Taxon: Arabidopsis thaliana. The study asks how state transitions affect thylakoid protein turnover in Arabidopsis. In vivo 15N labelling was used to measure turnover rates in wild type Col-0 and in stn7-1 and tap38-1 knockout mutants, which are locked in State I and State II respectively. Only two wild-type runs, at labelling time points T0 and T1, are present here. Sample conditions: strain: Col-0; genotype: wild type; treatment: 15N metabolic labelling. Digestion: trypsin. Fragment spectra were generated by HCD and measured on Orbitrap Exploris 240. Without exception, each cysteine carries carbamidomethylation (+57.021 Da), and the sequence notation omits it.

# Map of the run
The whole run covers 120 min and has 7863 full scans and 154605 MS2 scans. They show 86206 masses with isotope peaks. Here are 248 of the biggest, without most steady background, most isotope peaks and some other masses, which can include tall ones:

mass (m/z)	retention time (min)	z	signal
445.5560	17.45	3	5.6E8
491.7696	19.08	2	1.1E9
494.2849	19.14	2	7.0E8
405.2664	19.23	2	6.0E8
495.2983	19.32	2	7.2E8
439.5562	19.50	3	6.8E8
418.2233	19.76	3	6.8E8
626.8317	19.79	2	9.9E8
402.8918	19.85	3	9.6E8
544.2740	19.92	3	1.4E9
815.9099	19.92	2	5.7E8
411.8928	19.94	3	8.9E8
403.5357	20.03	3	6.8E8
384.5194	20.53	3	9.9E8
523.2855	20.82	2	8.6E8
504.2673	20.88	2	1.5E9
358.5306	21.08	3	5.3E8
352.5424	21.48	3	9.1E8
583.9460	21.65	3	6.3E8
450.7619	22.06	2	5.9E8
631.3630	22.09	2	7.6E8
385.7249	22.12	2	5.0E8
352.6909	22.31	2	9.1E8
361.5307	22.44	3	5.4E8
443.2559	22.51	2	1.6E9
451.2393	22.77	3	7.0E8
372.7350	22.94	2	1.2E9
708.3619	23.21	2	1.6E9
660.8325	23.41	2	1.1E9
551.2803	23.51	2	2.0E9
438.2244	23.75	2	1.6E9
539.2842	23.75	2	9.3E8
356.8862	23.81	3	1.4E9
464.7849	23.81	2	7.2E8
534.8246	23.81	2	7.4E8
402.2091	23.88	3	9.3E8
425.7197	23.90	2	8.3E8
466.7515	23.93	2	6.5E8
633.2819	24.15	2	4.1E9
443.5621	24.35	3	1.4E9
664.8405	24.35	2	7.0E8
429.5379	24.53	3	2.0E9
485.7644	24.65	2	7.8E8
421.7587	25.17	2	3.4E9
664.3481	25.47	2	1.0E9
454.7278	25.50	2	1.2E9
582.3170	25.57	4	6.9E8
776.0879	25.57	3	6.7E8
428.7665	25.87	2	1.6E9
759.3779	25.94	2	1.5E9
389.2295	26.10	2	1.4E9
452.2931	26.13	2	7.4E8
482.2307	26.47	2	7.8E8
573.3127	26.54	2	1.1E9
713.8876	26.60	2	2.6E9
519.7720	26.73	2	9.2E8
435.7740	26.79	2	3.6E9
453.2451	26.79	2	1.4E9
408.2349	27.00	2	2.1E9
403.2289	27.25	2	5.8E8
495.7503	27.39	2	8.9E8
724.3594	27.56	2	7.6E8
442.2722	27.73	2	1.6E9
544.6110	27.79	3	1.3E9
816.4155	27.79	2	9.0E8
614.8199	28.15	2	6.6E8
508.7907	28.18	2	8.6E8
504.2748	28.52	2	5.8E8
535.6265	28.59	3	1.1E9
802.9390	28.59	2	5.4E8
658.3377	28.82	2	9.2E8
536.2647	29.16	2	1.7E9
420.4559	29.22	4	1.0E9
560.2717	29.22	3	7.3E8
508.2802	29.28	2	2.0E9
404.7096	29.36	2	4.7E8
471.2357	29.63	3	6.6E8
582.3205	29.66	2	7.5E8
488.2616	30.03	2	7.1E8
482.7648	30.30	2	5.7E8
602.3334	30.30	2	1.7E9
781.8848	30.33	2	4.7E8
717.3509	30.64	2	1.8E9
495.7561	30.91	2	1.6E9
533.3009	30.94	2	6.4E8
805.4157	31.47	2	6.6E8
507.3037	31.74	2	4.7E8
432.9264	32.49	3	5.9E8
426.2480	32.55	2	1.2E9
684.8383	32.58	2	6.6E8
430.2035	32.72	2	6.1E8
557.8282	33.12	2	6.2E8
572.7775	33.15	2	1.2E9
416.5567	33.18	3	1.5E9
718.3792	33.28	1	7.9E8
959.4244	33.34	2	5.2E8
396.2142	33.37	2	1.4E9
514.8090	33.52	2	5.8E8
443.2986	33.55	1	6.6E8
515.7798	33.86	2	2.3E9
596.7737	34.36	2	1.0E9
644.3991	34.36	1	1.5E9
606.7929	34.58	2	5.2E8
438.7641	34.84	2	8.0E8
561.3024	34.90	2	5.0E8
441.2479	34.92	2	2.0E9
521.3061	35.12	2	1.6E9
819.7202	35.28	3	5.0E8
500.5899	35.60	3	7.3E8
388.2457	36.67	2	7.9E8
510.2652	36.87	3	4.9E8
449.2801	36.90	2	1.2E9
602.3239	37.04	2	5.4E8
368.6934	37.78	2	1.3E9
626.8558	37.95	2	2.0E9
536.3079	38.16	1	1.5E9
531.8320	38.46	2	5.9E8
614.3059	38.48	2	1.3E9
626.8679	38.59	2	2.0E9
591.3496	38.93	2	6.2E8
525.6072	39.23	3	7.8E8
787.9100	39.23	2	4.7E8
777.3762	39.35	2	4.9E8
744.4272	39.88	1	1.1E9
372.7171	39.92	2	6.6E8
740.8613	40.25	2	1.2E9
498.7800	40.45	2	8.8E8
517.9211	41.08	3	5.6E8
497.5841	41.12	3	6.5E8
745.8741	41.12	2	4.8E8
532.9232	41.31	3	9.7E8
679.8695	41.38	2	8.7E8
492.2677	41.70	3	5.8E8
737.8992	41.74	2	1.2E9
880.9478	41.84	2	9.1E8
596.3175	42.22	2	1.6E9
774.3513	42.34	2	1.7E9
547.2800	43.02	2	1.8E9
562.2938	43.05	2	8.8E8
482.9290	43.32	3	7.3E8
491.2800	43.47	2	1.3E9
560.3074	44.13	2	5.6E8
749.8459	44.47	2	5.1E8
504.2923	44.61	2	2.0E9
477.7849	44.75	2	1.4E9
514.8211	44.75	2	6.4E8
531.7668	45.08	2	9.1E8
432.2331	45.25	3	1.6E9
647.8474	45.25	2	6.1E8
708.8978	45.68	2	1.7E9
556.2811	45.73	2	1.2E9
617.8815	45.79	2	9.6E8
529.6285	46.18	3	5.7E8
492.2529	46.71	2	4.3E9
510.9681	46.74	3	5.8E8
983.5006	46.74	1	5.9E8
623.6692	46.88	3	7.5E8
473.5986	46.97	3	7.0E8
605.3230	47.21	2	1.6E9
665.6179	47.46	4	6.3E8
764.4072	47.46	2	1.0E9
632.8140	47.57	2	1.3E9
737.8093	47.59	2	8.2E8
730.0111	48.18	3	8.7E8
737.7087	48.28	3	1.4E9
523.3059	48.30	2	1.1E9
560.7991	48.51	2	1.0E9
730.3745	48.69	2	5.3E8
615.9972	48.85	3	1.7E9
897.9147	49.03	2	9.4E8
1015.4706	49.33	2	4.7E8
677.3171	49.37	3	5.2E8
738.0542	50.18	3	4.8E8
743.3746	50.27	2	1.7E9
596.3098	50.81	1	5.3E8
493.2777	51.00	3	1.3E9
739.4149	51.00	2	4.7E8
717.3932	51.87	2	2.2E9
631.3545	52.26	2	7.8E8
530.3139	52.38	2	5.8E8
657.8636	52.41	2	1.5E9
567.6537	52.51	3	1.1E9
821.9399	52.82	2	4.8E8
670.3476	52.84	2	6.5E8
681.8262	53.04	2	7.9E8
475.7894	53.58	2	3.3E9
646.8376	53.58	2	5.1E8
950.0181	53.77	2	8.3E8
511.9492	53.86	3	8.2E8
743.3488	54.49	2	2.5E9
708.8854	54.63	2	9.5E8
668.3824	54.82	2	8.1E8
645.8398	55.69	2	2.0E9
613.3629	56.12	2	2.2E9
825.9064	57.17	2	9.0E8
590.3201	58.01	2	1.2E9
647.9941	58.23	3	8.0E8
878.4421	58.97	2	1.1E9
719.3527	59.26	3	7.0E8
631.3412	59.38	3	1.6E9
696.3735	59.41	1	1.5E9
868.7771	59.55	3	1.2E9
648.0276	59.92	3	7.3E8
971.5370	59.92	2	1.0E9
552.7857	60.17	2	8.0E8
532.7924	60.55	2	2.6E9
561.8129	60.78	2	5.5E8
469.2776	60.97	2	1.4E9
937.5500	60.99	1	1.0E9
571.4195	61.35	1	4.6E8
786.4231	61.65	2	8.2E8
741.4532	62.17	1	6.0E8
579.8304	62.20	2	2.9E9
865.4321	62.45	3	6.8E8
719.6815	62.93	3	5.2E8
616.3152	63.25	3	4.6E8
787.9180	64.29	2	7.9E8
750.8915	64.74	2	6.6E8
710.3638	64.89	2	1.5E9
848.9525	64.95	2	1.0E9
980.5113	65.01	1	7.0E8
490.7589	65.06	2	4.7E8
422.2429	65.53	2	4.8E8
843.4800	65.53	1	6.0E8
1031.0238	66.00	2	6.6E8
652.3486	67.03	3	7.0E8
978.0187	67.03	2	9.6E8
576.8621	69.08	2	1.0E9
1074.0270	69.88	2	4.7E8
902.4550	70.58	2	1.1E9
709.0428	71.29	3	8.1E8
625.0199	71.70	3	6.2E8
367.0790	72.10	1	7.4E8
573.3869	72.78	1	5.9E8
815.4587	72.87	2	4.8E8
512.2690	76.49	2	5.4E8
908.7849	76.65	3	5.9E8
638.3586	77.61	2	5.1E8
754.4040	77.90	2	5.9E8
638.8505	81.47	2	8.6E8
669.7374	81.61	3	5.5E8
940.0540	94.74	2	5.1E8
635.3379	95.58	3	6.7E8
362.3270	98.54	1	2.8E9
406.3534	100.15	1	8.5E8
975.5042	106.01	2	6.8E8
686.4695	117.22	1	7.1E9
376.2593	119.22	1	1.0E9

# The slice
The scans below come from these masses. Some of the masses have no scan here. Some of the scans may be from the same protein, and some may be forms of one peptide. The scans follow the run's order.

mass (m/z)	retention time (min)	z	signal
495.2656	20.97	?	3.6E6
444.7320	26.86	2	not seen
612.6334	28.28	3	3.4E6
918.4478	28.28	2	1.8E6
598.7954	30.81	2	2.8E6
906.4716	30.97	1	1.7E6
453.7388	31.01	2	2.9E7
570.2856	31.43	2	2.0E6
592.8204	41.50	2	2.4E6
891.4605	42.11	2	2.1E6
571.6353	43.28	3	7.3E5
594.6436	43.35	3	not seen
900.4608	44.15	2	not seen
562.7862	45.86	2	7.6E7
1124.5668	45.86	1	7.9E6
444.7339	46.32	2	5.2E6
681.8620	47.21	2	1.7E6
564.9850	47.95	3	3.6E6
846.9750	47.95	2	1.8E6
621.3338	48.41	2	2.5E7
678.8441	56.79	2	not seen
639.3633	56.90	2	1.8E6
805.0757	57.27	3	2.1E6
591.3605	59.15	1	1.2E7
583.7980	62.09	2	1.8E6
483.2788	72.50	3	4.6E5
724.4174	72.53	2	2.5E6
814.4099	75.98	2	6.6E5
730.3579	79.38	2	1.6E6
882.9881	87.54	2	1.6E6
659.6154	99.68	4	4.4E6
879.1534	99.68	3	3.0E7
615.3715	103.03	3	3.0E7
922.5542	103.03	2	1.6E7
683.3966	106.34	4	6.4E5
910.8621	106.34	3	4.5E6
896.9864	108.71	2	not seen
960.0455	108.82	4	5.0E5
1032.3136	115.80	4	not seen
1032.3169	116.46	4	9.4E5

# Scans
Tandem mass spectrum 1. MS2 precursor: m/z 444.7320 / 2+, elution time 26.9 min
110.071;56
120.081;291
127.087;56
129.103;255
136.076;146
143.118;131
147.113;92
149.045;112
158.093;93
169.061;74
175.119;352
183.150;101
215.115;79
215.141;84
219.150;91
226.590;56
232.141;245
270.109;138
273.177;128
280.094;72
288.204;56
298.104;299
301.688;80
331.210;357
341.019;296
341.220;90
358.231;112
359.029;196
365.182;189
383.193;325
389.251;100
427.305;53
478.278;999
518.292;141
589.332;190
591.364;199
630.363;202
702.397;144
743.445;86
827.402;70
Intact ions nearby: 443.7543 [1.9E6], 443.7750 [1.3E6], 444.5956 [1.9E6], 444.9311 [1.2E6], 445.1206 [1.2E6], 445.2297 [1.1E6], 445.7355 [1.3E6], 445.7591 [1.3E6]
Peak assignments:
175.119  y1
232.141  y2
331.210  y3
478.278  y4
591.364  y5
169.061  b2
298.104  b3
158.093  y1-NH3
215.115  y2-NH3
702.397  y6-H2O
280.094  b3-H2O
270.109  a3
120.081  imm F
Peptide candidates:
1) AN[Ammonia-loss]ELFVGR [75%]
Protein: Photosystem II 22 kDa protein, chloroplastic (PSBS, Q9XF91), if the peptide is right

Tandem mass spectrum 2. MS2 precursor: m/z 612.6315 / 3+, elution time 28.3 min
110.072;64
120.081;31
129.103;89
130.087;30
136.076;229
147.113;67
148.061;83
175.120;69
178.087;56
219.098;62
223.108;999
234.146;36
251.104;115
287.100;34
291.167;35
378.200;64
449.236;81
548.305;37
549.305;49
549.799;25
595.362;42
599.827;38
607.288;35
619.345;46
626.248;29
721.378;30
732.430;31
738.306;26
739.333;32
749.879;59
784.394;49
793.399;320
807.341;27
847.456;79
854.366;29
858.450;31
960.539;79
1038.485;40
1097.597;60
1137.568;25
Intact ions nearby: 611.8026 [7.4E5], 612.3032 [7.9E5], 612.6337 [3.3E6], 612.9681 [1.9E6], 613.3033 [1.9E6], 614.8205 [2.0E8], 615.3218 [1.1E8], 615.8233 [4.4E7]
Peak assignments:
147.113  y1
234.146  y2
291.167  y3
378.200  y4
449.236  y5
548.305  y6
619.345  y7
732.430  y8
847.456  y9
960.539  y10
1097.597  y11
549.305  y11²⁺
599.827  y12²⁺
721.378  y14²⁺
749.879  y15²⁺
793.399  y16²⁺
251.104  b2
129.103  y1-H2O
130.087  y1-NH3
784.394  y16-H2O²⁺
223.108  a2
110.072  imm H
136.076  imm Y
Peptide candidates:
1) SYSGNETHLDLAVASGSK [99%]
Protein: Uncharacterized methyltransferase At1g78140, chloroplastic (At1g78140, Q8LBV4)

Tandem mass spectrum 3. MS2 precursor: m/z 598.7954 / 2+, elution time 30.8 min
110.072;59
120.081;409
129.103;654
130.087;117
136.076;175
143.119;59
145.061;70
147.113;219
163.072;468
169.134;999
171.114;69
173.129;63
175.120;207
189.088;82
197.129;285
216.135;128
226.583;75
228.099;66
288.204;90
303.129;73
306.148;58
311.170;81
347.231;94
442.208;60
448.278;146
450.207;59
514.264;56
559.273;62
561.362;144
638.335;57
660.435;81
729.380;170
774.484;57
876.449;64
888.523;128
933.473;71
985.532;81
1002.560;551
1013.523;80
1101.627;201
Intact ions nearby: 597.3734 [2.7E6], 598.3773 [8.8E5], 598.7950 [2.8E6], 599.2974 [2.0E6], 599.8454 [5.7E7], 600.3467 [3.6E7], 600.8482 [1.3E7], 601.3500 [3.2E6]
Peak assignments:
163.072  y2
216.135  b2
559.273  b5
729.380  b7
876.449  b8
933.473  b9
145.061  y2-H2O
303.129  y4-H2O
306.148  int FGT
120.081  imm F
Peptide candidates:
1) SKVEDGIFGTSG [99%]
Protein: Photosystem II 22 kDa protein, chloroplastic (PSBS, Q9XF91)

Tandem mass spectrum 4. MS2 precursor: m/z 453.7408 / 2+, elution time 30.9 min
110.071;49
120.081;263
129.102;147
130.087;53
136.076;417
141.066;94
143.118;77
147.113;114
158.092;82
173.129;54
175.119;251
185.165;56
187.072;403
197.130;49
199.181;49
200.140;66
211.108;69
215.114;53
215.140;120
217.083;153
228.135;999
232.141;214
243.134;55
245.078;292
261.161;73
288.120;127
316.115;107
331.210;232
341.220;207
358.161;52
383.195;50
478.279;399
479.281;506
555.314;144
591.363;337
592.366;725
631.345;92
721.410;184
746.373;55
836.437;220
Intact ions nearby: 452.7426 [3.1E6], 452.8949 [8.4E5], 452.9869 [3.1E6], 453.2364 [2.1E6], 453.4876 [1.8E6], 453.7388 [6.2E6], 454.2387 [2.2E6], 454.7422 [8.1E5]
Peak assignments:
175.119  y1
232.141  y2
331.210  y3
478.279  y4
591.363  y5
187.072  b2
316.115  b3
158.092  y1-NH3
215.114  y2-NH3
288.120  a3
358.161  int N[Deamidated]EL
120.081  imm F
Peptide candidates:
1) AN[Deamidated]ELFVGR [99%]
Protein: Photosystem II 22 kDa protein, chloroplastic (PSBS, Q9XF91)

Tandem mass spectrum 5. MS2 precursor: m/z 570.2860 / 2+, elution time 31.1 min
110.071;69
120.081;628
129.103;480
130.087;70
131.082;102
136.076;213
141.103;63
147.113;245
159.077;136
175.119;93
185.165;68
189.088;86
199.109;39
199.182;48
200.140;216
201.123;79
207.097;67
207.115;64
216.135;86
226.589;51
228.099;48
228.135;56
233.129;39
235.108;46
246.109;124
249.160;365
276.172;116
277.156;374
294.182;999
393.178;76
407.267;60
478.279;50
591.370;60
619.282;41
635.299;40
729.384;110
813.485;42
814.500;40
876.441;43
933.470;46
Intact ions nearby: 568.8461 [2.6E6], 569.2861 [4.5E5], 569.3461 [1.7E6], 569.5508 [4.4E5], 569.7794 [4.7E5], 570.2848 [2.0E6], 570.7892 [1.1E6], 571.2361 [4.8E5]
Compared with scan 3, the neutral mass is about 57.02 Da lighter. Shared peaks include that scan's b2, b7, b8 and b9.
Peak assignments:
207.097  y2
216.135  b2
729.384  b7
876.441  b8
933.470  b9
189.088  y2-H2O
246.109  y3-H2O
393.178  y4-H2O
199.109  b2-NH3
120.081  imm F
Peptide candidates:
1) SKVEDGIFGTS [75%]
Protein: Photosystem II 22 kDa protein, chloroplastic (PSBS, Q9XF91), if the peptide is right

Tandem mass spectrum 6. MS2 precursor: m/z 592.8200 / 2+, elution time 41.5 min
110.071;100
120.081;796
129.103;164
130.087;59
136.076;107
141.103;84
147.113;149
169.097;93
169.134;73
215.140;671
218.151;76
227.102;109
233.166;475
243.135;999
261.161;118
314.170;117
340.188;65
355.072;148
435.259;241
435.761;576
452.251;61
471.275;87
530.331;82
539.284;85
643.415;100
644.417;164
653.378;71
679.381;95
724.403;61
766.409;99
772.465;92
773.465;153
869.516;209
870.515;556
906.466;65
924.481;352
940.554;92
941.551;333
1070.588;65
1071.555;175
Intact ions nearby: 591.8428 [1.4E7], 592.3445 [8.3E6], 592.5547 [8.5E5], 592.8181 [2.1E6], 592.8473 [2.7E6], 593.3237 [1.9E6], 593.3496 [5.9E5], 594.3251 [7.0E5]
Peak assignments:
147.113  y1
452.251  y4
679.381  y7
340.188  y7²⁺
766.409  y8
924.481  y10
1071.555  y11
261.161  b2
129.103  y1-H2O
130.087  y1-NH3
906.466  y10-H2O
233.166  a2
120.081  imm F
Peptide candidates:
1) IFGTSGGIGFTK [99%]
Protein: Photosystem II 22 kDa protein, chloroplastic (PSBS, Q9XF91)

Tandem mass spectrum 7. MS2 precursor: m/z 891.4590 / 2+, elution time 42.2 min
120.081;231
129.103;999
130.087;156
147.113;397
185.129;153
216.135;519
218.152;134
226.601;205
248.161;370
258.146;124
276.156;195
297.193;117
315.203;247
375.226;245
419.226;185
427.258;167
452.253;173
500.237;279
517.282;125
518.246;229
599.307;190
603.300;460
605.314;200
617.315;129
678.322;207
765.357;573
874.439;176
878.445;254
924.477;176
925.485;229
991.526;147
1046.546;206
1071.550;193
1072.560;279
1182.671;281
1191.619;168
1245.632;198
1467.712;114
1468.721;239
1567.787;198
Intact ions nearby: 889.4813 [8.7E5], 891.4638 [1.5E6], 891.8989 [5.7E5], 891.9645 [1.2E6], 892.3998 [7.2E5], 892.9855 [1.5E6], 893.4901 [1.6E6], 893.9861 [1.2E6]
Peak assignments:
147.113  y1
248.161  y2
452.253  y4
924.477  y10
1071.550  y11
1467.712  y15
216.135  b2
315.203  b3
129.103  y1-H2O
130.087  y1-NH3
297.193  b3-H2O
120.081  imm F
Peptide candidates:
1) SKVED[Dehydrated]GIFGTSGGIGFTK [30%]
2) SKVE[Dehydrated]DGIFGTSGGIGFTK [5%]
Protein: Photosystem II 22 kDa protein, chloroplastic (PSBS, Q9XF91), if the peptide is right

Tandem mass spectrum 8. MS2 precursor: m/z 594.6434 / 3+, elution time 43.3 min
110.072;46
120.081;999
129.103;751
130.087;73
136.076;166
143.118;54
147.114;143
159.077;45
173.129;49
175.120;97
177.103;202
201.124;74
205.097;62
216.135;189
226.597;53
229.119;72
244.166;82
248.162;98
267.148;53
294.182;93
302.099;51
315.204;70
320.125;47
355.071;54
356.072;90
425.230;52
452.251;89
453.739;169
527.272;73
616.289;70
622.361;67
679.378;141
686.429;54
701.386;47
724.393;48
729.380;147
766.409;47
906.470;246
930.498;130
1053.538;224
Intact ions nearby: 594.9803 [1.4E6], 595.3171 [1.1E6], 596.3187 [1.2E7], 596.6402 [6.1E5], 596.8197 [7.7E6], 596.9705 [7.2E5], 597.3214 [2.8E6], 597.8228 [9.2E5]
Compared with scan 6, the neutral mass is about 597.28 Da heavier. The peaks in common include that scan's y1, y4, y7 and y8.
Peak assignments:
147.114  y1
248.162  y2
452.251  y4
622.361  y6
679.378  y7
766.409  y8
425.230  y9²⁺
906.470  y10
453.739  y10²⁺
1053.538  y11
527.272  y11²⁺
216.135  b2
315.204  b3
616.289  b6
729.380  b7
129.103  y1-H2O
130.087  y1-NH3
701.386  a7
177.103  int FG-CO
201.124  int VE-CO
205.097  int FG
229.119  int VE
302.099  int EDG
120.081  imm F
Peptide candidates:
1) SKVEDGIFGT[Dehydrated]SGGIGFTK [85%]
2) SKVEDGIFGTS[Dehydrated]GGIGFTK [5%]
Protein: Photosystem II 22 kDa protein, chloroplastic (PSBS, Q9XF91)

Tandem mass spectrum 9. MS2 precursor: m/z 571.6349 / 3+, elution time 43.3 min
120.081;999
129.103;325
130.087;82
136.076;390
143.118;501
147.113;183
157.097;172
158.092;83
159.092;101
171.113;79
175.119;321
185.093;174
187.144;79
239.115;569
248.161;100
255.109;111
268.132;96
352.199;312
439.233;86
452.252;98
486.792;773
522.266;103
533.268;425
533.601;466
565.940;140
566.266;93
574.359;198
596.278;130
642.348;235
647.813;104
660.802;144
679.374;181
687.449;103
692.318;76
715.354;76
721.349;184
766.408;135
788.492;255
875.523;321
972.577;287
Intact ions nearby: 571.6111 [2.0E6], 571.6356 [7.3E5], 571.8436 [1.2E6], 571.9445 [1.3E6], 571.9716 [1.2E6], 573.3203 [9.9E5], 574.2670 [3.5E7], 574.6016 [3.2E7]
Against scan 6, this peptide measures about 528.26 Da heavier. Recurring here: scan 6's y1, y4, y7 and y8.
Peak assignments:
147.113  y1
248.161  y2
452.252  y4
679.374  y7
766.408  y8
642.348  b6
129.103  y1-H2O
130.087  y1-NH3
566.266  b12-NH3²⁺
120.081  imm F
Peptide candidates:
1) KVEDGIFGTSGGIGFTK [90%]
Protein: Photosystem II 22 kDa protein, chloroplastic (PSBS, Q9XF91)

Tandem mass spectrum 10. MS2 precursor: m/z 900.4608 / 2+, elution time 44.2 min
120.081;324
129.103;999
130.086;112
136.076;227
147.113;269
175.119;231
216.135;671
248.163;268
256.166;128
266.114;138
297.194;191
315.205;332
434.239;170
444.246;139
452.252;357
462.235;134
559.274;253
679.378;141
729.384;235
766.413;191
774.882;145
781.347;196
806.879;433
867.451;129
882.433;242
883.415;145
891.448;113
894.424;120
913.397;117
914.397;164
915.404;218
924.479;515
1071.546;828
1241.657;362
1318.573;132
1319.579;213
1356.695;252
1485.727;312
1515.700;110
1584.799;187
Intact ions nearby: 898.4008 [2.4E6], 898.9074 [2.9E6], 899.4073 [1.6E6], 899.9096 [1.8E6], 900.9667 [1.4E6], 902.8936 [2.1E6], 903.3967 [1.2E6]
Compared with scan 8, this peptide measures about 18.00 Da heavier. The peaks in common include that scan's b2, b3, b7, y1, y2, y4, y7 and y8. Moved by the same mass, divided by the ion's charge: that scan's y9²⁺ to 434.239, y10 to 924.479, y11 to 1071.546.
Peak assignments:
147.113  y1
248.163  y2
452.252  y4
679.378  y7
766.413  y8
867.451  y9
434.239  y9²⁺
924.479  y10
1071.546  y11
1241.657  y13
1356.695  y14
1485.727  y15
1584.799  y16
216.135  b2
315.205  b3
444.246  b4
559.274  b5
729.384  b7
129.103  y1-H2O
130.086  y1-NH3
297.194  b3-H2O
891.448  parent-H2O²⁺
120.081  imm F
Peptide candidates:
1) SKVEDGIFGTSGGIGFTK [99%]
Protein: Photosystem II 22 kDa protein, chloroplastic (PSBS, Q9XF91)

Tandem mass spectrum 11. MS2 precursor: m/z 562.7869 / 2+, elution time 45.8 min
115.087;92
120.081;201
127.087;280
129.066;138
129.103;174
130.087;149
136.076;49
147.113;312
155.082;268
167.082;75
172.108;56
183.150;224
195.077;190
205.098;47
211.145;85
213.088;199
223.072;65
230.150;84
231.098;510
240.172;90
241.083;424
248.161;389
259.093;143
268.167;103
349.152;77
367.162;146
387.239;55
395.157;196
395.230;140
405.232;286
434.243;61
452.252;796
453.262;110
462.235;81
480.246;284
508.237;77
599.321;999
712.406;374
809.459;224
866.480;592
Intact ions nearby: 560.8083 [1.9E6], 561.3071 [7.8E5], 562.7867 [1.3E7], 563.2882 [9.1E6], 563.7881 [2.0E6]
Peak assignments:
147.113  y1
248.161  y2
395.230  y3
452.252  y4
599.321  y5
712.406  y6
809.459  y7
405.232  y7²⁺
866.480  y8
259.093  b2
129.103  y1-H2O
130.087  y1-NH3
230.150  y2-H2O
434.243  y4-H2O
241.083  b2-H2O
395.157  b4-H2O
508.237  b5-H2O
231.098  a2
127.087  int GP-CO
155.082  int GP
183.150  int PL-CO
205.098  int FG
211.145  int PL
268.167  int GPL
120.081  imm F
Peptide candidates:
1) EQ[Deamidated]GPLFGFTK [98%]
Protein: Photosystem II 22 kDa protein, chloroplastic (PSBS, Q9XF91)

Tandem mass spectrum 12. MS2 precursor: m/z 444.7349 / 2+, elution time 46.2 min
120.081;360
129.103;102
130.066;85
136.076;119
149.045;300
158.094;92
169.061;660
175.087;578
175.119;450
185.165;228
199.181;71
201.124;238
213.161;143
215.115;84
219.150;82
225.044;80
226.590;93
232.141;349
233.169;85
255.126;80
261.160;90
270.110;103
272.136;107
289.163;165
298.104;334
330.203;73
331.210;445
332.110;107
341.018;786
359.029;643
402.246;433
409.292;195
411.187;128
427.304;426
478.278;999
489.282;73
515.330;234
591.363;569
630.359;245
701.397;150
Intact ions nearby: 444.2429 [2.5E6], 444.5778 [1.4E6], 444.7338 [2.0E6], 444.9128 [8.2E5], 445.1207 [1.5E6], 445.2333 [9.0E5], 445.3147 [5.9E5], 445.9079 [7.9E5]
Compared with scan 4, the neutral mass is about 18.01 Da lighter. Shared peaks include scan 4's y1, y2, y3, y4 and y5. Shifted by that mass: that scan's b2 to 169.061, b3 to 298.104.
Peak assignments:
175.119  y1
232.141  y2
331.210  y3
478.278  y4
591.363  y5
169.061  b2
298.104  b3
411.187  b4
158.094  y1-NH3
215.115  y2-NH3
270.110  a3
261.160  int LF
120.081  imm F
Peptide candidates:
1) AN[Ammonia-loss]ELFVGR [75%]
Protein: Photosystem II 22 kDa protein, chloroplastic (PSBS, Q9XF91), if the peptide is right

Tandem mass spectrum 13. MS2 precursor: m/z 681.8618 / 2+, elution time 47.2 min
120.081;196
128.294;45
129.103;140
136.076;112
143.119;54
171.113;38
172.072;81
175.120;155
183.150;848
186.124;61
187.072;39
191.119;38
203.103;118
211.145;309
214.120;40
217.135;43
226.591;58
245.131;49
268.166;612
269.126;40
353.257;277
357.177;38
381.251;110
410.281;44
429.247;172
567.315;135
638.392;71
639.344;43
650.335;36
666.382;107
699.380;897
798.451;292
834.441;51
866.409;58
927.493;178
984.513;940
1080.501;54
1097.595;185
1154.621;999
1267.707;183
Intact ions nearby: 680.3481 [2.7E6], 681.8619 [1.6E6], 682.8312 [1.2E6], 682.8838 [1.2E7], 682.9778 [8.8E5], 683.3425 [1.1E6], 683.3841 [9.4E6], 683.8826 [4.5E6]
Peak assignments:
203.103  y2
834.441  y8
172.072  b2
269.126  b3
120.081  imm F
Peptide candidates:
1) NGPFIMLSATKPS [35%]
Protein: Uncharacterized methyltransferase At1g78140, chloroplastic (At1g78140, Q8LBV4), if the peptide is right

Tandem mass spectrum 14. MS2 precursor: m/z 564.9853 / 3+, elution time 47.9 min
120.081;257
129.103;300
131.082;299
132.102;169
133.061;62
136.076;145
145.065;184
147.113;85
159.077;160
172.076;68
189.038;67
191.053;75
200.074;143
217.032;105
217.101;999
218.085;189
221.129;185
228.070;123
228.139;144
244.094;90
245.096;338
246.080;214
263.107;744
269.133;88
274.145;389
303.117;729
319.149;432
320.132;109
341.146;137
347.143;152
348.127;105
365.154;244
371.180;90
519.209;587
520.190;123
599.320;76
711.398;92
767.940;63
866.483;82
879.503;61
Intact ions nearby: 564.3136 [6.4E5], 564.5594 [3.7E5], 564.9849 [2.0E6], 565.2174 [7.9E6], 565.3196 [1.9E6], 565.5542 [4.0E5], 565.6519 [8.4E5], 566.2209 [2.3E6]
Compared with scan 11, the neutral mass is about 568.37 Da heavier. Shared peaks include scan 11's y1, y5 and y8.
Peak assignments:
147.113  y1
599.320  y5
866.483  y8
711.398  y13²⁺
767.940  y14²⁺
159.077  b2
129.103  y1-H2O
131.082  a2
120.081  imm F
Peptide candidates:
1) SALGLKEQGPLFGFTK [90%]
Protein: Photosystem II 22 kDa protein, chloroplastic (PSBS, Q9XF91)

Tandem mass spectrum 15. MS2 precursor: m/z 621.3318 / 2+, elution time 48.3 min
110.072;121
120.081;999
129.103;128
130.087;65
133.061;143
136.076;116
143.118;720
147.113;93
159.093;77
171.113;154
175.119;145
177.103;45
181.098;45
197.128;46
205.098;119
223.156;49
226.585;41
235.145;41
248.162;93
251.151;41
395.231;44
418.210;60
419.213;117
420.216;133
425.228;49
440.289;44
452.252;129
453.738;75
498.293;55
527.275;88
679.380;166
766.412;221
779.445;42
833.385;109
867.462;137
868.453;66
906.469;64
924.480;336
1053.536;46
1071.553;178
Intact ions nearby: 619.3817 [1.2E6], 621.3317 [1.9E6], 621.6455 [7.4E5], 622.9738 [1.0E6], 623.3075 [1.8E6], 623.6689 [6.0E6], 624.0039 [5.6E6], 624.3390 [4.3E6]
Compared with scan 6, this peptide measures about 57.02 Da heavier. Shared peaks include scan 6's y1, y4, y7, y8, y10 and y11.
Peak assignments:
147.113  y1
248.162  y2
395.231  y3
452.252  y4
679.380  y7
766.412  y8
867.462  y9
924.480  y10
1071.553  y11
171.113  b2
129.103  y1-H2O
130.087  y1-NH3
425.228  y9-H2O²⁺
906.469  y10-H2O
453.738  y10-H2O²⁺
1053.536  y11-H2O
527.275  y11-H2O²⁺
143.118  a2
177.103  int FG-CO
205.098  int FG
120.081  imm F
Peptide candidates:
1) GIFGTSGGIGFTK [99%]
Protein: Photosystem II 22 kDa protein, chloroplastic (PSBS, Q9XF91)

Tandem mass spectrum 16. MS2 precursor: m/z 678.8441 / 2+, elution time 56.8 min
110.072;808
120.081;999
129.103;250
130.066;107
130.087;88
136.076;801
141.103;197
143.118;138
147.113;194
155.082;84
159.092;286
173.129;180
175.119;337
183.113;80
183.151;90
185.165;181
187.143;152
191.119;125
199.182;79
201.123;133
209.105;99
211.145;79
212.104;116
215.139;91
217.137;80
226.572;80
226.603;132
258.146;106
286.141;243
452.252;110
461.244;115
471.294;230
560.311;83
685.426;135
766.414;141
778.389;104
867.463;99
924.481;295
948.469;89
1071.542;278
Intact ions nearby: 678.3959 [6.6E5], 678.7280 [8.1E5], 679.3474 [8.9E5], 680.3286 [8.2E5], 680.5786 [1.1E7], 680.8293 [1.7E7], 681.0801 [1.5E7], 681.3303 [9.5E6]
Compared with scan 15, the neutral mass is about 115.02 Da heavier. Shared peaks include scan 15's y1, y4, y8, y9, y10 and y11. Shifted by that mass: that scan's b2 to 286.141 (b3 here).
Peak assignments:
147.113  y1
452.252  y4
766.414  y8
867.463  y9
924.481  y10
1071.542  y11
286.141  b3
129.103  y1-H2O
130.087  y1-NH3
258.146  a3
120.081  imm F
Peptide candidates:
1) DGIFGTSGGIGFTK [90%]
Protein: Photosystem II 22 kDa protein, chloroplastic (PSBS, Q9XF91)

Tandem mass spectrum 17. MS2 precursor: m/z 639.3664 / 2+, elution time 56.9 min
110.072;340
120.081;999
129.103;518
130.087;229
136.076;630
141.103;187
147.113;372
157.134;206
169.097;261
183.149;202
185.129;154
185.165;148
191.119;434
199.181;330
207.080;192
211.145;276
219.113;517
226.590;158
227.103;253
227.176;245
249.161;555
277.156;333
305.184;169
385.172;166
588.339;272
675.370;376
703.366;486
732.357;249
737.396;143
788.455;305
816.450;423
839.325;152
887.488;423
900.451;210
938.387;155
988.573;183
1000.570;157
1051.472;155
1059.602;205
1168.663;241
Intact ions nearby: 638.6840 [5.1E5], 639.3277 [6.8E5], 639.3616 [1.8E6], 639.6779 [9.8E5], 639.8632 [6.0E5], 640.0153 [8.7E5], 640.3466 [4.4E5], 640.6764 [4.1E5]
Peak assignments:
147.113  y1
305.184  y3
675.370  y7
788.455  y8
988.573  y10
1059.602  y11
219.113  b2
129.103  y1-H2O
130.087  y1-NH3
191.119  a2
120.081  imm F
Peptide candidates:
1) FAASLLGEALTGK [99%]
Protein: Photosystem II 22 kDa protein, chloroplastic (PSBS, Q9XF91)

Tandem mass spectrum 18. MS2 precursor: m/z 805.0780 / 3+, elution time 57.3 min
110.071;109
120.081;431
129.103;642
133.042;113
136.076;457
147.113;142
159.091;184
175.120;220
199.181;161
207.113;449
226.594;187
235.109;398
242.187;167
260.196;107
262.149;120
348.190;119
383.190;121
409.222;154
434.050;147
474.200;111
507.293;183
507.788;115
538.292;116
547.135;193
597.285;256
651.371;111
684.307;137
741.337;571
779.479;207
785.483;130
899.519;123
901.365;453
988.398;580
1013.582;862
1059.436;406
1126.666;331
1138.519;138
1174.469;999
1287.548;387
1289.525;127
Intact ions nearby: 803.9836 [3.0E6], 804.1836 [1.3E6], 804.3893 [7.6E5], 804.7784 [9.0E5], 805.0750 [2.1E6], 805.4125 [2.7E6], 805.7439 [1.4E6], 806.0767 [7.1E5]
Peak assignments:
175.120  y1
262.149  y2
409.222  y3
597.285  y5
684.307  y6
741.337  y7
901.365  y8
988.398  y9
1059.436  y10
1174.469  y11
1287.548  y12
235.109  b2
348.190  b3
785.483  b7
1013.582  b10
507.293  b10²⁺
1126.666  b11
207.113  a2
242.187  int LK
120.081  imm F
133.042  imm C(cam)
136.076  imm Y
Peptide candidates:
1) AYLKPVLGGNIIDASCGSGMFSR [99%]
Protein: Uncharacterized methyltransferase At1g78140, chloroplastic (At1g78140, Q8LBV4)

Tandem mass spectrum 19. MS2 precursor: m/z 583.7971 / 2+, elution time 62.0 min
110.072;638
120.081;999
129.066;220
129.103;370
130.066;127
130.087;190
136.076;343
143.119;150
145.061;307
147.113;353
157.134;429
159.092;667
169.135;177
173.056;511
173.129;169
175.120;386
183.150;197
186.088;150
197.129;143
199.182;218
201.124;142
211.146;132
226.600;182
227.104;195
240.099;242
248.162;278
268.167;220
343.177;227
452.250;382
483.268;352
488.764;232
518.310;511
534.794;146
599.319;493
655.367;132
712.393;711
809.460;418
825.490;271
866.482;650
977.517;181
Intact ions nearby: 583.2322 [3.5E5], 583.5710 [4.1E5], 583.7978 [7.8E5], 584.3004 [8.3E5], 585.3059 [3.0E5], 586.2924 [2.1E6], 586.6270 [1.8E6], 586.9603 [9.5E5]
Against scan 11, the neutral mass is about 42.02 Da heavier. Shared peaks include that scan's y1, y2, y4, y5, y7 and y8.
Peak assignments:
147.113  y1
248.162  y2
452.250  y4
599.319  y5
809.460  y7
866.482  y8
173.056  b1
129.103  y1-H2O
130.087  y1-NH3
977.517  y9-NH3
488.764  y9-H2O²⁺
145.061  a1
183.150  int PL-CO
186.088  int QG
211.146  int PL
268.167  int GPL
120.081  imm F
Peptide candidates:
1) [Carbamyl]-EQGPLFGFTK [90%]
Protein: Photosystem II 22 kDa protein, chloroplastic (PSBS, Q9XF91)

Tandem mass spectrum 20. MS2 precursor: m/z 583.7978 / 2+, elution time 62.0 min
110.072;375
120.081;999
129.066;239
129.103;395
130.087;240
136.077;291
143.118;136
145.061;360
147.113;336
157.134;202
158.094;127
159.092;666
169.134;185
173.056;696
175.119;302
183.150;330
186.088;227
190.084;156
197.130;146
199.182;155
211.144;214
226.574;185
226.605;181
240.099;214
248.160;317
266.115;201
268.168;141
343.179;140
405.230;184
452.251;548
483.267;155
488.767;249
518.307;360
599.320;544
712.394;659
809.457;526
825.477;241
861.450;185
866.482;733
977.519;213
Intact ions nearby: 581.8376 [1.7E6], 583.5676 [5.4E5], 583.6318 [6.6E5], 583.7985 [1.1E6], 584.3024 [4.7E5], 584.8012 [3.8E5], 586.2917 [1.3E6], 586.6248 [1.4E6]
The same precursor as scan 19 and at about the same time. Recurring here: that scan's b1, y1, y2, y4, y5, y7 and y8.
Peak assignments:
147.113  y1
248.160  y2
452.251  y4
599.320  y5
809.457  y7
405.230  y7²⁺
866.482  y8
173.056  b1
129.103  y1-H2O
130.087  y1-NH3
977.519  y9-NH3
488.767  y9-H2O²⁺
145.061  a1
158.094  int QG-CO
183.150  int PL-CO
186.088  int QG
211.144  int PL
268.168  int GPL
120.081  imm F
Peptide candidates:
1) [Carbamyl]-EQGPLFGFTK [90%]
Protein: Photosystem II 22 kDa protein, chloroplastic (PSBS, Q9XF91)

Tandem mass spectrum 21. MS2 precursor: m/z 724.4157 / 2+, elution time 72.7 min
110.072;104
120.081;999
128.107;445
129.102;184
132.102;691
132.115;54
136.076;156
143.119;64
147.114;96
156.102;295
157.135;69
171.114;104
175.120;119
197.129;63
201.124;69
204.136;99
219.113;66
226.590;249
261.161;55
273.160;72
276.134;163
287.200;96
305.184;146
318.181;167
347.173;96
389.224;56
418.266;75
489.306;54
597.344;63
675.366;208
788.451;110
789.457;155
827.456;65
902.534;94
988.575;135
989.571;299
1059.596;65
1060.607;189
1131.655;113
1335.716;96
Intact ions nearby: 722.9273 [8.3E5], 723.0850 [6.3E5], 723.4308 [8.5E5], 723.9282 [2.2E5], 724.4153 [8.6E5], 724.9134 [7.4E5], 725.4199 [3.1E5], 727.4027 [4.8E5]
Compared with scan 17, the neutral mass is about 170.10 Da heavier. Shared peaks include that scan's y1, y3, y7, y8, y10 and y11.
Peak assignments:
147.114  y1
204.136  y2
305.184  y3
418.266  y4
489.306  y5
675.366  y7
788.451  y8
988.575  y10
1059.596  y11
171.114  b2
318.181  b3
389.224  b4
129.102  y1-H2O
143.119  a2
276.134  int GFA
347.173  int GFAA
120.081  imm F
Peptide candidates:
1) IGFAASLLGEALTGK [99%]
Protein: Photosystem II 22 kDa protein, chloroplastic (PSBS, Q9XF91)

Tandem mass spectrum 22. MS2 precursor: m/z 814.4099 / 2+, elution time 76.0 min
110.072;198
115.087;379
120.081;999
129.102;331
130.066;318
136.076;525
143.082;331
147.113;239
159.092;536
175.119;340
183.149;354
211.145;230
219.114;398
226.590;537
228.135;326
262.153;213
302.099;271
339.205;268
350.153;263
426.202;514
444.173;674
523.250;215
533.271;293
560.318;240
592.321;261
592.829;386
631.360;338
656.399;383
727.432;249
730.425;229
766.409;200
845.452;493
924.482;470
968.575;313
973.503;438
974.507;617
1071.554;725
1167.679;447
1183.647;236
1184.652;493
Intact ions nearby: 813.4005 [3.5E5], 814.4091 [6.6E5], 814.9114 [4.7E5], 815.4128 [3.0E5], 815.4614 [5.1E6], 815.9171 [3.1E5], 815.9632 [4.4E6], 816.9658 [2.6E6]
Peak assignments:
147.113  y1
766.409  y8
924.482  y10
1071.554  y11
1184.652  y12
592.829  y12²⁺
143.082  b1
444.173  b4
129.102  y1-H2O
115.087  a1
228.135  int GGI
302.099  int EDG
120.081  imm F
Peptide candidates:
1) [Carbamyl]-VEDGIFGTSGGIGFTK [35%]
Protein: Photosystem II 22 kDa protein, chloroplastic (PSBS, Q9XF91), if the peptide is right

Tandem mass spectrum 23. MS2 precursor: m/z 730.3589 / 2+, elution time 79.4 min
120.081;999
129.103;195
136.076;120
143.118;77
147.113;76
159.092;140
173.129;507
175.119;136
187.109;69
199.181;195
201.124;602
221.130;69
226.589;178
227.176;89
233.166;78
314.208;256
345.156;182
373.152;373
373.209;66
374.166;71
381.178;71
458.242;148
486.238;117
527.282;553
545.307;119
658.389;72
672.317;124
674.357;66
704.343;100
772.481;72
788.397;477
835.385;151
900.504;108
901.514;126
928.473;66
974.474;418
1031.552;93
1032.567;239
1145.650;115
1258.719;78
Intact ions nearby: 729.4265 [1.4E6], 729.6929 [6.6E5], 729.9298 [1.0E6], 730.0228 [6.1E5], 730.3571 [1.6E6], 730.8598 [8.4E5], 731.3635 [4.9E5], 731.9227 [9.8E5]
Peak assignments:
147.113  y1
373.209  y3
527.282  y5
674.357  y6
788.397  y8
974.474  y9
373.152  b3
486.238  b4
672.317  b5
129.103  y1-H2O
345.156  a3
458.242  a4
381.178  int PGPE
120.081  imm F
159.092  imm W
Peptide candidates:
1) [Gln->pyro-Glu]-QNFIWGGFPGPEK [99%]
Protein: Uncharacterized methyltransferase At1g78140, chloroplastic (At1g78140, Q8LBV4)
Probably co-isolated: TVLIMELINNVAK, 2+, precursor 729.43. Ions: b2 201.124, b3 314.208, y5 545.307, y6 658.389, y9 1031.552

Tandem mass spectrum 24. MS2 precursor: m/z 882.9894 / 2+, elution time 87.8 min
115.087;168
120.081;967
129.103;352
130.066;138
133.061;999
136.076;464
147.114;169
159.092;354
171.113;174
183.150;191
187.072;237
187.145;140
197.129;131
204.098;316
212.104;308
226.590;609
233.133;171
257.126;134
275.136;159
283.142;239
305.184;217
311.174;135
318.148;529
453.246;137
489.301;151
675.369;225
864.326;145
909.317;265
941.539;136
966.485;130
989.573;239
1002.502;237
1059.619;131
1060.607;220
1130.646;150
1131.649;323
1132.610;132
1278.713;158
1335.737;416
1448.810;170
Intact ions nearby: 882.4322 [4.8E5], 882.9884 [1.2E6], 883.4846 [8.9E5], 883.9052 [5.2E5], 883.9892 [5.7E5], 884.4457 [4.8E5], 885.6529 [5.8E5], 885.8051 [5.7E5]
Compared with scan 21, the neutral mass is about 317.15 Da heavier. The peaks in common include that scan's y1, y3, y5, y7 and y11.
Peak assignments:
147.114  y1
305.184  y3
489.301  y5
675.369  y7
1059.619  y11
1130.646  y12
171.113  b2
318.148  b3
129.103  y1-H2O
120.081  imm F
Peptide candidates:
1) VAM[Oxidation]IGFAASLLGEALTGK [90%]
Protein: Photosystem II 22 kDa protein, chloroplastic (PSBS, Q9XF91)

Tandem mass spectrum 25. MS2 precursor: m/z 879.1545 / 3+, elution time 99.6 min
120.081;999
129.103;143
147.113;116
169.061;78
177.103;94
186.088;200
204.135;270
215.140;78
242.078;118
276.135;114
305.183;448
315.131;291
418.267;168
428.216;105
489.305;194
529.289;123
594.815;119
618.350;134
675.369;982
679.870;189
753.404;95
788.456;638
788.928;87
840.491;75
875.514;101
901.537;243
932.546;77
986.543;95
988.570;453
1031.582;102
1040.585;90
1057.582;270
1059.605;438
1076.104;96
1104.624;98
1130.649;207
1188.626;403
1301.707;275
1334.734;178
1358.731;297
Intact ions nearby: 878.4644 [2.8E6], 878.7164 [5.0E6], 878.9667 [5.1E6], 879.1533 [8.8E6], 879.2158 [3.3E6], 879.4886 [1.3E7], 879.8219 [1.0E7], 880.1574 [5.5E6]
Compared with scan 21, the neutral mass is about 1187.62 Da heavier. Recurring here: that scan's y2, y3, y4, y5, y7, y8, y10 and y11. Shifted by that mass: scan 21's b2 to 1358.731 (b13 here).
Peak assignments:
147.113  y1
204.135  y2
305.183  y3
418.267  y4
489.305  y5
618.350  y6
675.369  y7
788.456  y8
901.537  y9
988.570  y10
1059.605  y11
1130.649  y12
1334.734  y14
1104.624  y22²⁺
186.088  b2
315.131  b3
428.216  b4
986.543  b9
1057.582  b10
1188.626  b11
594.815  b11²⁺
1301.707  b12
1358.731  b13
679.870  b13²⁺
753.404  b14²⁺
788.928  b15²⁺
129.103  y1-H2O
169.061  b2-NH3
215.140  int LT
276.135  int GFA
120.081  imm F
Peptide candidates:
1) ANELFVGRVAMIGFAASLLGEALTGK [99%]
Protein: Photosystem II 22 kDa protein, chloroplastic (PSBS, Q9XF91)

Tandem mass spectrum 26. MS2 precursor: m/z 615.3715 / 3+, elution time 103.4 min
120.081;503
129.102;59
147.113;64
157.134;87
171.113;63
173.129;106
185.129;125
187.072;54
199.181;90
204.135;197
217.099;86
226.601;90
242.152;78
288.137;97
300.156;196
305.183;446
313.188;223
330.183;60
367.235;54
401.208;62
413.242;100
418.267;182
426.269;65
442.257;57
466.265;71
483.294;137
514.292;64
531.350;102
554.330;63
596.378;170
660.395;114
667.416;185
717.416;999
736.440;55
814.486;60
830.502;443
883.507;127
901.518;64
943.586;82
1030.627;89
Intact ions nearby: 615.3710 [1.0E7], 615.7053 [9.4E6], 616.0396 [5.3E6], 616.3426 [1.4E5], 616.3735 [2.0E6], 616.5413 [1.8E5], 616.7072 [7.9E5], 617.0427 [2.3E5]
Peak assignments:
147.113  y1
204.135  y2
305.183  y3
418.267  y4
531.350  y5
660.395  y6
717.416  y7
830.502  y8
943.586  y9
1030.627  y10
185.129  b2
313.188  b3
426.269  b4
483.294  b5
596.378  b6
667.416  b7
814.486  b8
901.518  b9
129.102  y1-H2O
466.265  b5-NH3
883.507  b9-H2O
157.134  a2
171.113  int LG
187.072  int GE
242.152  int QL
300.156  int IGE
413.242  int LIGE
120.081  imm F
Peptide candidates:
1) LAQLGIAFSLIGEIITGK [99%]
Protein: Photosystem II 22 kDa protein, chloroplastic (PSBS, Q9XF91)

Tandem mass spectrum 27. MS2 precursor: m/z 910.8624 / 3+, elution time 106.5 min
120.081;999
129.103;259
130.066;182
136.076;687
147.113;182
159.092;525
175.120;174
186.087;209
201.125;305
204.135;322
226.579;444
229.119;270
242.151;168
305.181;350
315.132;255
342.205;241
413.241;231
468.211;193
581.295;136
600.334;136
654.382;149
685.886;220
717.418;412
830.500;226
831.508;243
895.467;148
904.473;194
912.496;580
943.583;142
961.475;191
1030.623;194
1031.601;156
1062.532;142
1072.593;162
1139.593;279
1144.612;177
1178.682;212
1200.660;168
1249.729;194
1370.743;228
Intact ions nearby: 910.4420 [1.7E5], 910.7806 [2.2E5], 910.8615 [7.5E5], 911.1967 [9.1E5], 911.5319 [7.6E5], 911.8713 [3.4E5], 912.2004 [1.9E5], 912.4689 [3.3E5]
Compared with scan 26, this peptide measures about 886.47 Da heavier. Recurring here: scan 26's y1, y2, y3, y7, y8, y9 and y10.
Peak assignments:
147.113  y1
204.135  y2
305.181  y3
717.418  y7
830.500  y8
943.583  y9
1030.623  y10
186.087  b2
315.132  b3
600.334  b11²⁺
129.103  y1-H2O
201.125  y4-NH3²⁺
242.151  int GIA
413.241  int LIGE
120.081  imm F
Peptide candidates:
1) ANELFVGRLAQLGIAFSLIGEIITGK [90%]
Protein: Photosystem II 22 kDa protein, chloroplastic (PSBS, Q9XF91)

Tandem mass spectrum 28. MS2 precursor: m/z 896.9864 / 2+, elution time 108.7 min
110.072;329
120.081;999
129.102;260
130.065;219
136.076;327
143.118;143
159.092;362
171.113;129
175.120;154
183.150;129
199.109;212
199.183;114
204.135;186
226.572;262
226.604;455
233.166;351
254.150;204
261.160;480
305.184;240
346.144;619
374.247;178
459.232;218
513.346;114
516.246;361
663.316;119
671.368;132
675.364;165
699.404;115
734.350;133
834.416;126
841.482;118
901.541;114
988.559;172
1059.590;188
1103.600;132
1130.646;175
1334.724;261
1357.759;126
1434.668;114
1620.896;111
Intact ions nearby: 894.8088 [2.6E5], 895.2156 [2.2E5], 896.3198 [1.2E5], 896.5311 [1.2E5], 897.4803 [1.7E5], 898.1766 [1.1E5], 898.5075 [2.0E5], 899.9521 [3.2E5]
Compared with scan 24, this peptide measures about 27.99 Da heavier. Shared peaks include that scan's y3, y7 and y12. Shifted by that mass: that scan's b2 to 199.109, b3 to 346.144.
Peak assignments:
204.135  y2
305.184  y3
675.364  y7
901.541  y9
988.559  y10
1059.590  y11
1130.646  y12
1334.724  y14
199.109  b2
346.144  b3
459.232  b4
516.246  b5
663.316  b6
734.350  b7
129.102  y1-H2O
171.113  a2
120.081  imm F
Peptide candidates:
1) [Formyl]-VAM[Oxidation]IGFAASLLGEALTGK [90%]
Protein: Photosystem II 22 kDa protein, chloroplastic (PSBS, Q9XF91)

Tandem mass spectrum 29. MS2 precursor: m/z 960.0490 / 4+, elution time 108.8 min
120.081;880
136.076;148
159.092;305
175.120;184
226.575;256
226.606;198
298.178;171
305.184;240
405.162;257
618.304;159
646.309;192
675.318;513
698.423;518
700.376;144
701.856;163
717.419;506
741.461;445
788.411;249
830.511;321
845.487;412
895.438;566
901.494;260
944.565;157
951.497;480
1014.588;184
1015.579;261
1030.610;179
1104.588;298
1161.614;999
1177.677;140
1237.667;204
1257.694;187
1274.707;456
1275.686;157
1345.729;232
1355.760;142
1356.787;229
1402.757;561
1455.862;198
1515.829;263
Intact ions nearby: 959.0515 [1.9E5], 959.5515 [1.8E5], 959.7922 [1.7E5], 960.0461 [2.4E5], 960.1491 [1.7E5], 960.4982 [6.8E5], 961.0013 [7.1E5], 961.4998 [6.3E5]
Peak assignments:
305.184  y3
717.419  y7
830.511  y8
1030.610  y10
1177.677  y11
1237.667  b23²⁺
700.376  y7-NH3
1356.787  y26-H2O²⁺
120.081  imm F
Peptide candidates:
1) EQGPLFGFTKANELFVGRLAQLGIAFSLIGEIITGK as its M+2 isotope [60%]
Protein: Photosystem II 22 kDa protein, chloroplastic (PSBS, Q9XF91), if the peptide is right

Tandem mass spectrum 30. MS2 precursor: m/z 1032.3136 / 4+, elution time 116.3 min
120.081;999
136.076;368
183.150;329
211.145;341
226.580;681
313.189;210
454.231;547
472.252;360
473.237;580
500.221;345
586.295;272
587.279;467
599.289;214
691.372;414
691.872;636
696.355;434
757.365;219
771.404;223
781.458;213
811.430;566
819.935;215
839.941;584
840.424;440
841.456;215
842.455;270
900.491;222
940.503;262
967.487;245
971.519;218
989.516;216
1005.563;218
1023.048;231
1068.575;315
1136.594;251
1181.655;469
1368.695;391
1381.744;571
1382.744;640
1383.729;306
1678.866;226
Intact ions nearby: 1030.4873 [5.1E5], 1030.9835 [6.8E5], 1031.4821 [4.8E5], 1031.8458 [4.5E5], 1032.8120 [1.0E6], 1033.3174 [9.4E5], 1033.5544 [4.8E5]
Peak assignments:
473.237  y5
587.279  y6
771.404  y8
842.455  y9
989.516  y10
1136.594  y11
313.189  b4
781.458  b8
1068.575  b11
1181.655  b12
454.231  int PIQD
696.355  int PIQDIE
120.081  imm F
Peptide candidates:
1) GALAQLNIETGIPIQDIEPLVLLNVAFFFFAAINPGN[Deamidated]GK [35%]
2) GALAQLNIETGIPIQDIEPLVLLNVAFFFFAAIN[Deamidated]PGNGK [10%]
Protein: Photosystem II 22 kDa protein, chloroplastic (PSBS, Q9XF91), if the peptide is right

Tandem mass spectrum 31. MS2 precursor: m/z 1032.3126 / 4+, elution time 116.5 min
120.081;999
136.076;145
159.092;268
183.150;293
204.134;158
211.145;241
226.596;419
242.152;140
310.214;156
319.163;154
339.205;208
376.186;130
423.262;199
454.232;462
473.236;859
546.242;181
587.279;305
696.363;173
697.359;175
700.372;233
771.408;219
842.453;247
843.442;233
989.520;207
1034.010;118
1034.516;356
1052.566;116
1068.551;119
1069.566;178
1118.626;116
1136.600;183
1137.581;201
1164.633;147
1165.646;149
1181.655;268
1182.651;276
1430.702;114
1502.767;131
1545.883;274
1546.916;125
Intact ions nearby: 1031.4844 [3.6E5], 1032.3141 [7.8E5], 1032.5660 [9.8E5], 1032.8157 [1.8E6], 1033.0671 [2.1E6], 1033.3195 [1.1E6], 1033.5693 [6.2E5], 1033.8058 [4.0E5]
Peak assignments:
204.134  y2
319.163  y3
376.186  y4
473.236  y5
587.279  y6
700.372  y7
771.408  y8
842.453  y9
989.520  y10
1430.702  y13
242.152  b3
1068.551  b11
1181.655  b12
1164.633  b12-NH3
183.150  int IP-CO
211.145  int IP
310.214  int PLV
339.205  int PIQ
454.232  int PIQD
696.363  int PIQDIE
120.081  imm F
1165.646  b12-NH3 13C
1182.651  b12 13C
Peptide candidates:
1) GALAQLNIETGIPIQDIEPLVLLNVAFFFFAAINPGN[Deamidated]GK [90%]
Protein: Photosystem II 22 kDa protein, chloroplastic (PSBS, Q9XF91)

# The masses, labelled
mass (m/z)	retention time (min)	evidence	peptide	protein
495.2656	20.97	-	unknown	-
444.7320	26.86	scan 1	AN[Ammonia-loss]ELFVGR (uncertain)	PSBS, if the peptide is right
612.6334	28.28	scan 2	SYSGNETHLDLAVASGSK	At1g78140
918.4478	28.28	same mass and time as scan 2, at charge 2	SYSGNETHLDLAVASGSK	At1g78140
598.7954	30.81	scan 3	SKVEDGIFGTSG	PSBS
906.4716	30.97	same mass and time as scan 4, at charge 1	AN[Deamidated]ELFVGR	PSBS
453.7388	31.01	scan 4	AN[Deamidated]ELFVGR	PSBS
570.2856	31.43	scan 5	SKVEDGIFGTS (uncertain)	PSBS, if the peptide is right
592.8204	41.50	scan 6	IFGTSGGIGFTK	PSBS
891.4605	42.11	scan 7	SKVED[Dehydrated]GIFGTSGGIGFTK (only a guess)	PSBS, if the peptide is right
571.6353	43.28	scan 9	KVEDGIFGTSGGIGFTK	PSBS
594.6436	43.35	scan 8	SKVEDGIFGT[Dehydrated]SGGIGFTK (site uncertain)	PSBS
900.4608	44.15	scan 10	SKVEDGIFGTSGGIGFTK	PSBS
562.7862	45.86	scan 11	EQ[Deamidated]GPLFGFTK	PSBS
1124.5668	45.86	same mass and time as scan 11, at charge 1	EQ[Deamidated]GPLFGFTK	PSBS
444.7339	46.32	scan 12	AN[Ammonia-loss]ELFVGR (uncertain)	PSBS, if the peptide is right
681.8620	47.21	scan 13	NGPFIMLSATKPS (only a guess)	At1g78140, if the peptide is right
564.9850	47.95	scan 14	SALGLKEQGPLFGFTK	PSBS
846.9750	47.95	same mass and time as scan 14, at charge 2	SALGLKEQGPLFGFTK	PSBS
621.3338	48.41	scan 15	GIFGTSGGIGFTK	PSBS
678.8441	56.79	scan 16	DGIFGTSGGIGFTK	PSBS
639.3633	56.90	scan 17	FAASLLGEALTGK	PSBS
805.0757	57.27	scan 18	AYLKPVLGGNIIDASCGSGMFSR	At1g78140
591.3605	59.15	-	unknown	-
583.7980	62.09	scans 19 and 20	[Carbamyl]-EQGPLFGFTK	PSBS
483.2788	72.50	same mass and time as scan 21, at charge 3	IGFAASLLGEALTGK	PSBS
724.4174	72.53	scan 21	IGFAASLLGEALTGK	PSBS
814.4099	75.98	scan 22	[Carbamyl]-VEDGIFGTSGGIGFTK (only a guess)	PSBS, if the peptide is right
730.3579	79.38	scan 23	[Gln->pyro-Glu]-QNFIWGGFPGPEK	At1g78140
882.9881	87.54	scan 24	VAM[Oxidation]IGFAASLLGEALTGK	PSBS
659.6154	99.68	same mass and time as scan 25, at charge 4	ANELFVGRVAMIGFAASLLGEALTGK	PSBS
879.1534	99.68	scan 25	ANELFVGRVAMIGFAASLLGEALTGK	PSBS
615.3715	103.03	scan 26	LAQLGIAFSLIGEIITGK	PSBS
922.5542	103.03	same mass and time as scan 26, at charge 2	LAQLGIAFSLIGEIITGK	PSBS
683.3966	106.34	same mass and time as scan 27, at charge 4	ANELFVGRLAQLGIAFSLIGEIITGK	PSBS
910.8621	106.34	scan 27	ANELFVGRLAQLGIAFSLIGEIITGK	PSBS
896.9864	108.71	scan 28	[Formyl]-VAM[Oxidation]IGFAASLLGEALTGK	PSBS
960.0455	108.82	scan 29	EQGPLFGFTKANELFVGRLAQLGIAFSLIGEIITGK as its M+2 isotope (uncertain)	PSBS, if the peptide is right
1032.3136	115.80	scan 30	GALAQLNIETGIPIQDIEPLVLLNVAFFFFAAINPGN[Deamidated]GK (only a guess)	PSBS, if the peptide is right
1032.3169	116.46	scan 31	GALAQLNIETGIPIQDIEPLVLLNVAFFFFAAINPGN[Deamidated]GK	PSBS

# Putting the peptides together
- Scans 2, 18 and 23: 3 peptides of Uncharacterized methyltransferase At1g78140, chloroplastic (At1g78140, Q8LBV4). These scans cover residues 112-129, 157-169 and 176-198 of its 355 residues. Scan 13 may belong here too.
- Scans 3, 4, 6, 8, 9, 10, 11, 14, 15, 16, 17, 19, 20, 21, 24, 25, 26, 27, 28 and 31: 16 peptides of Photosystem II 22 kDa protein, chloroplastic (PSBS, Q9XF91). These scans cover residues 70-113 and 176-256 of its 265 residues. Scans 1, 5, 7, 12, 22, 29 and 30 may belong here too.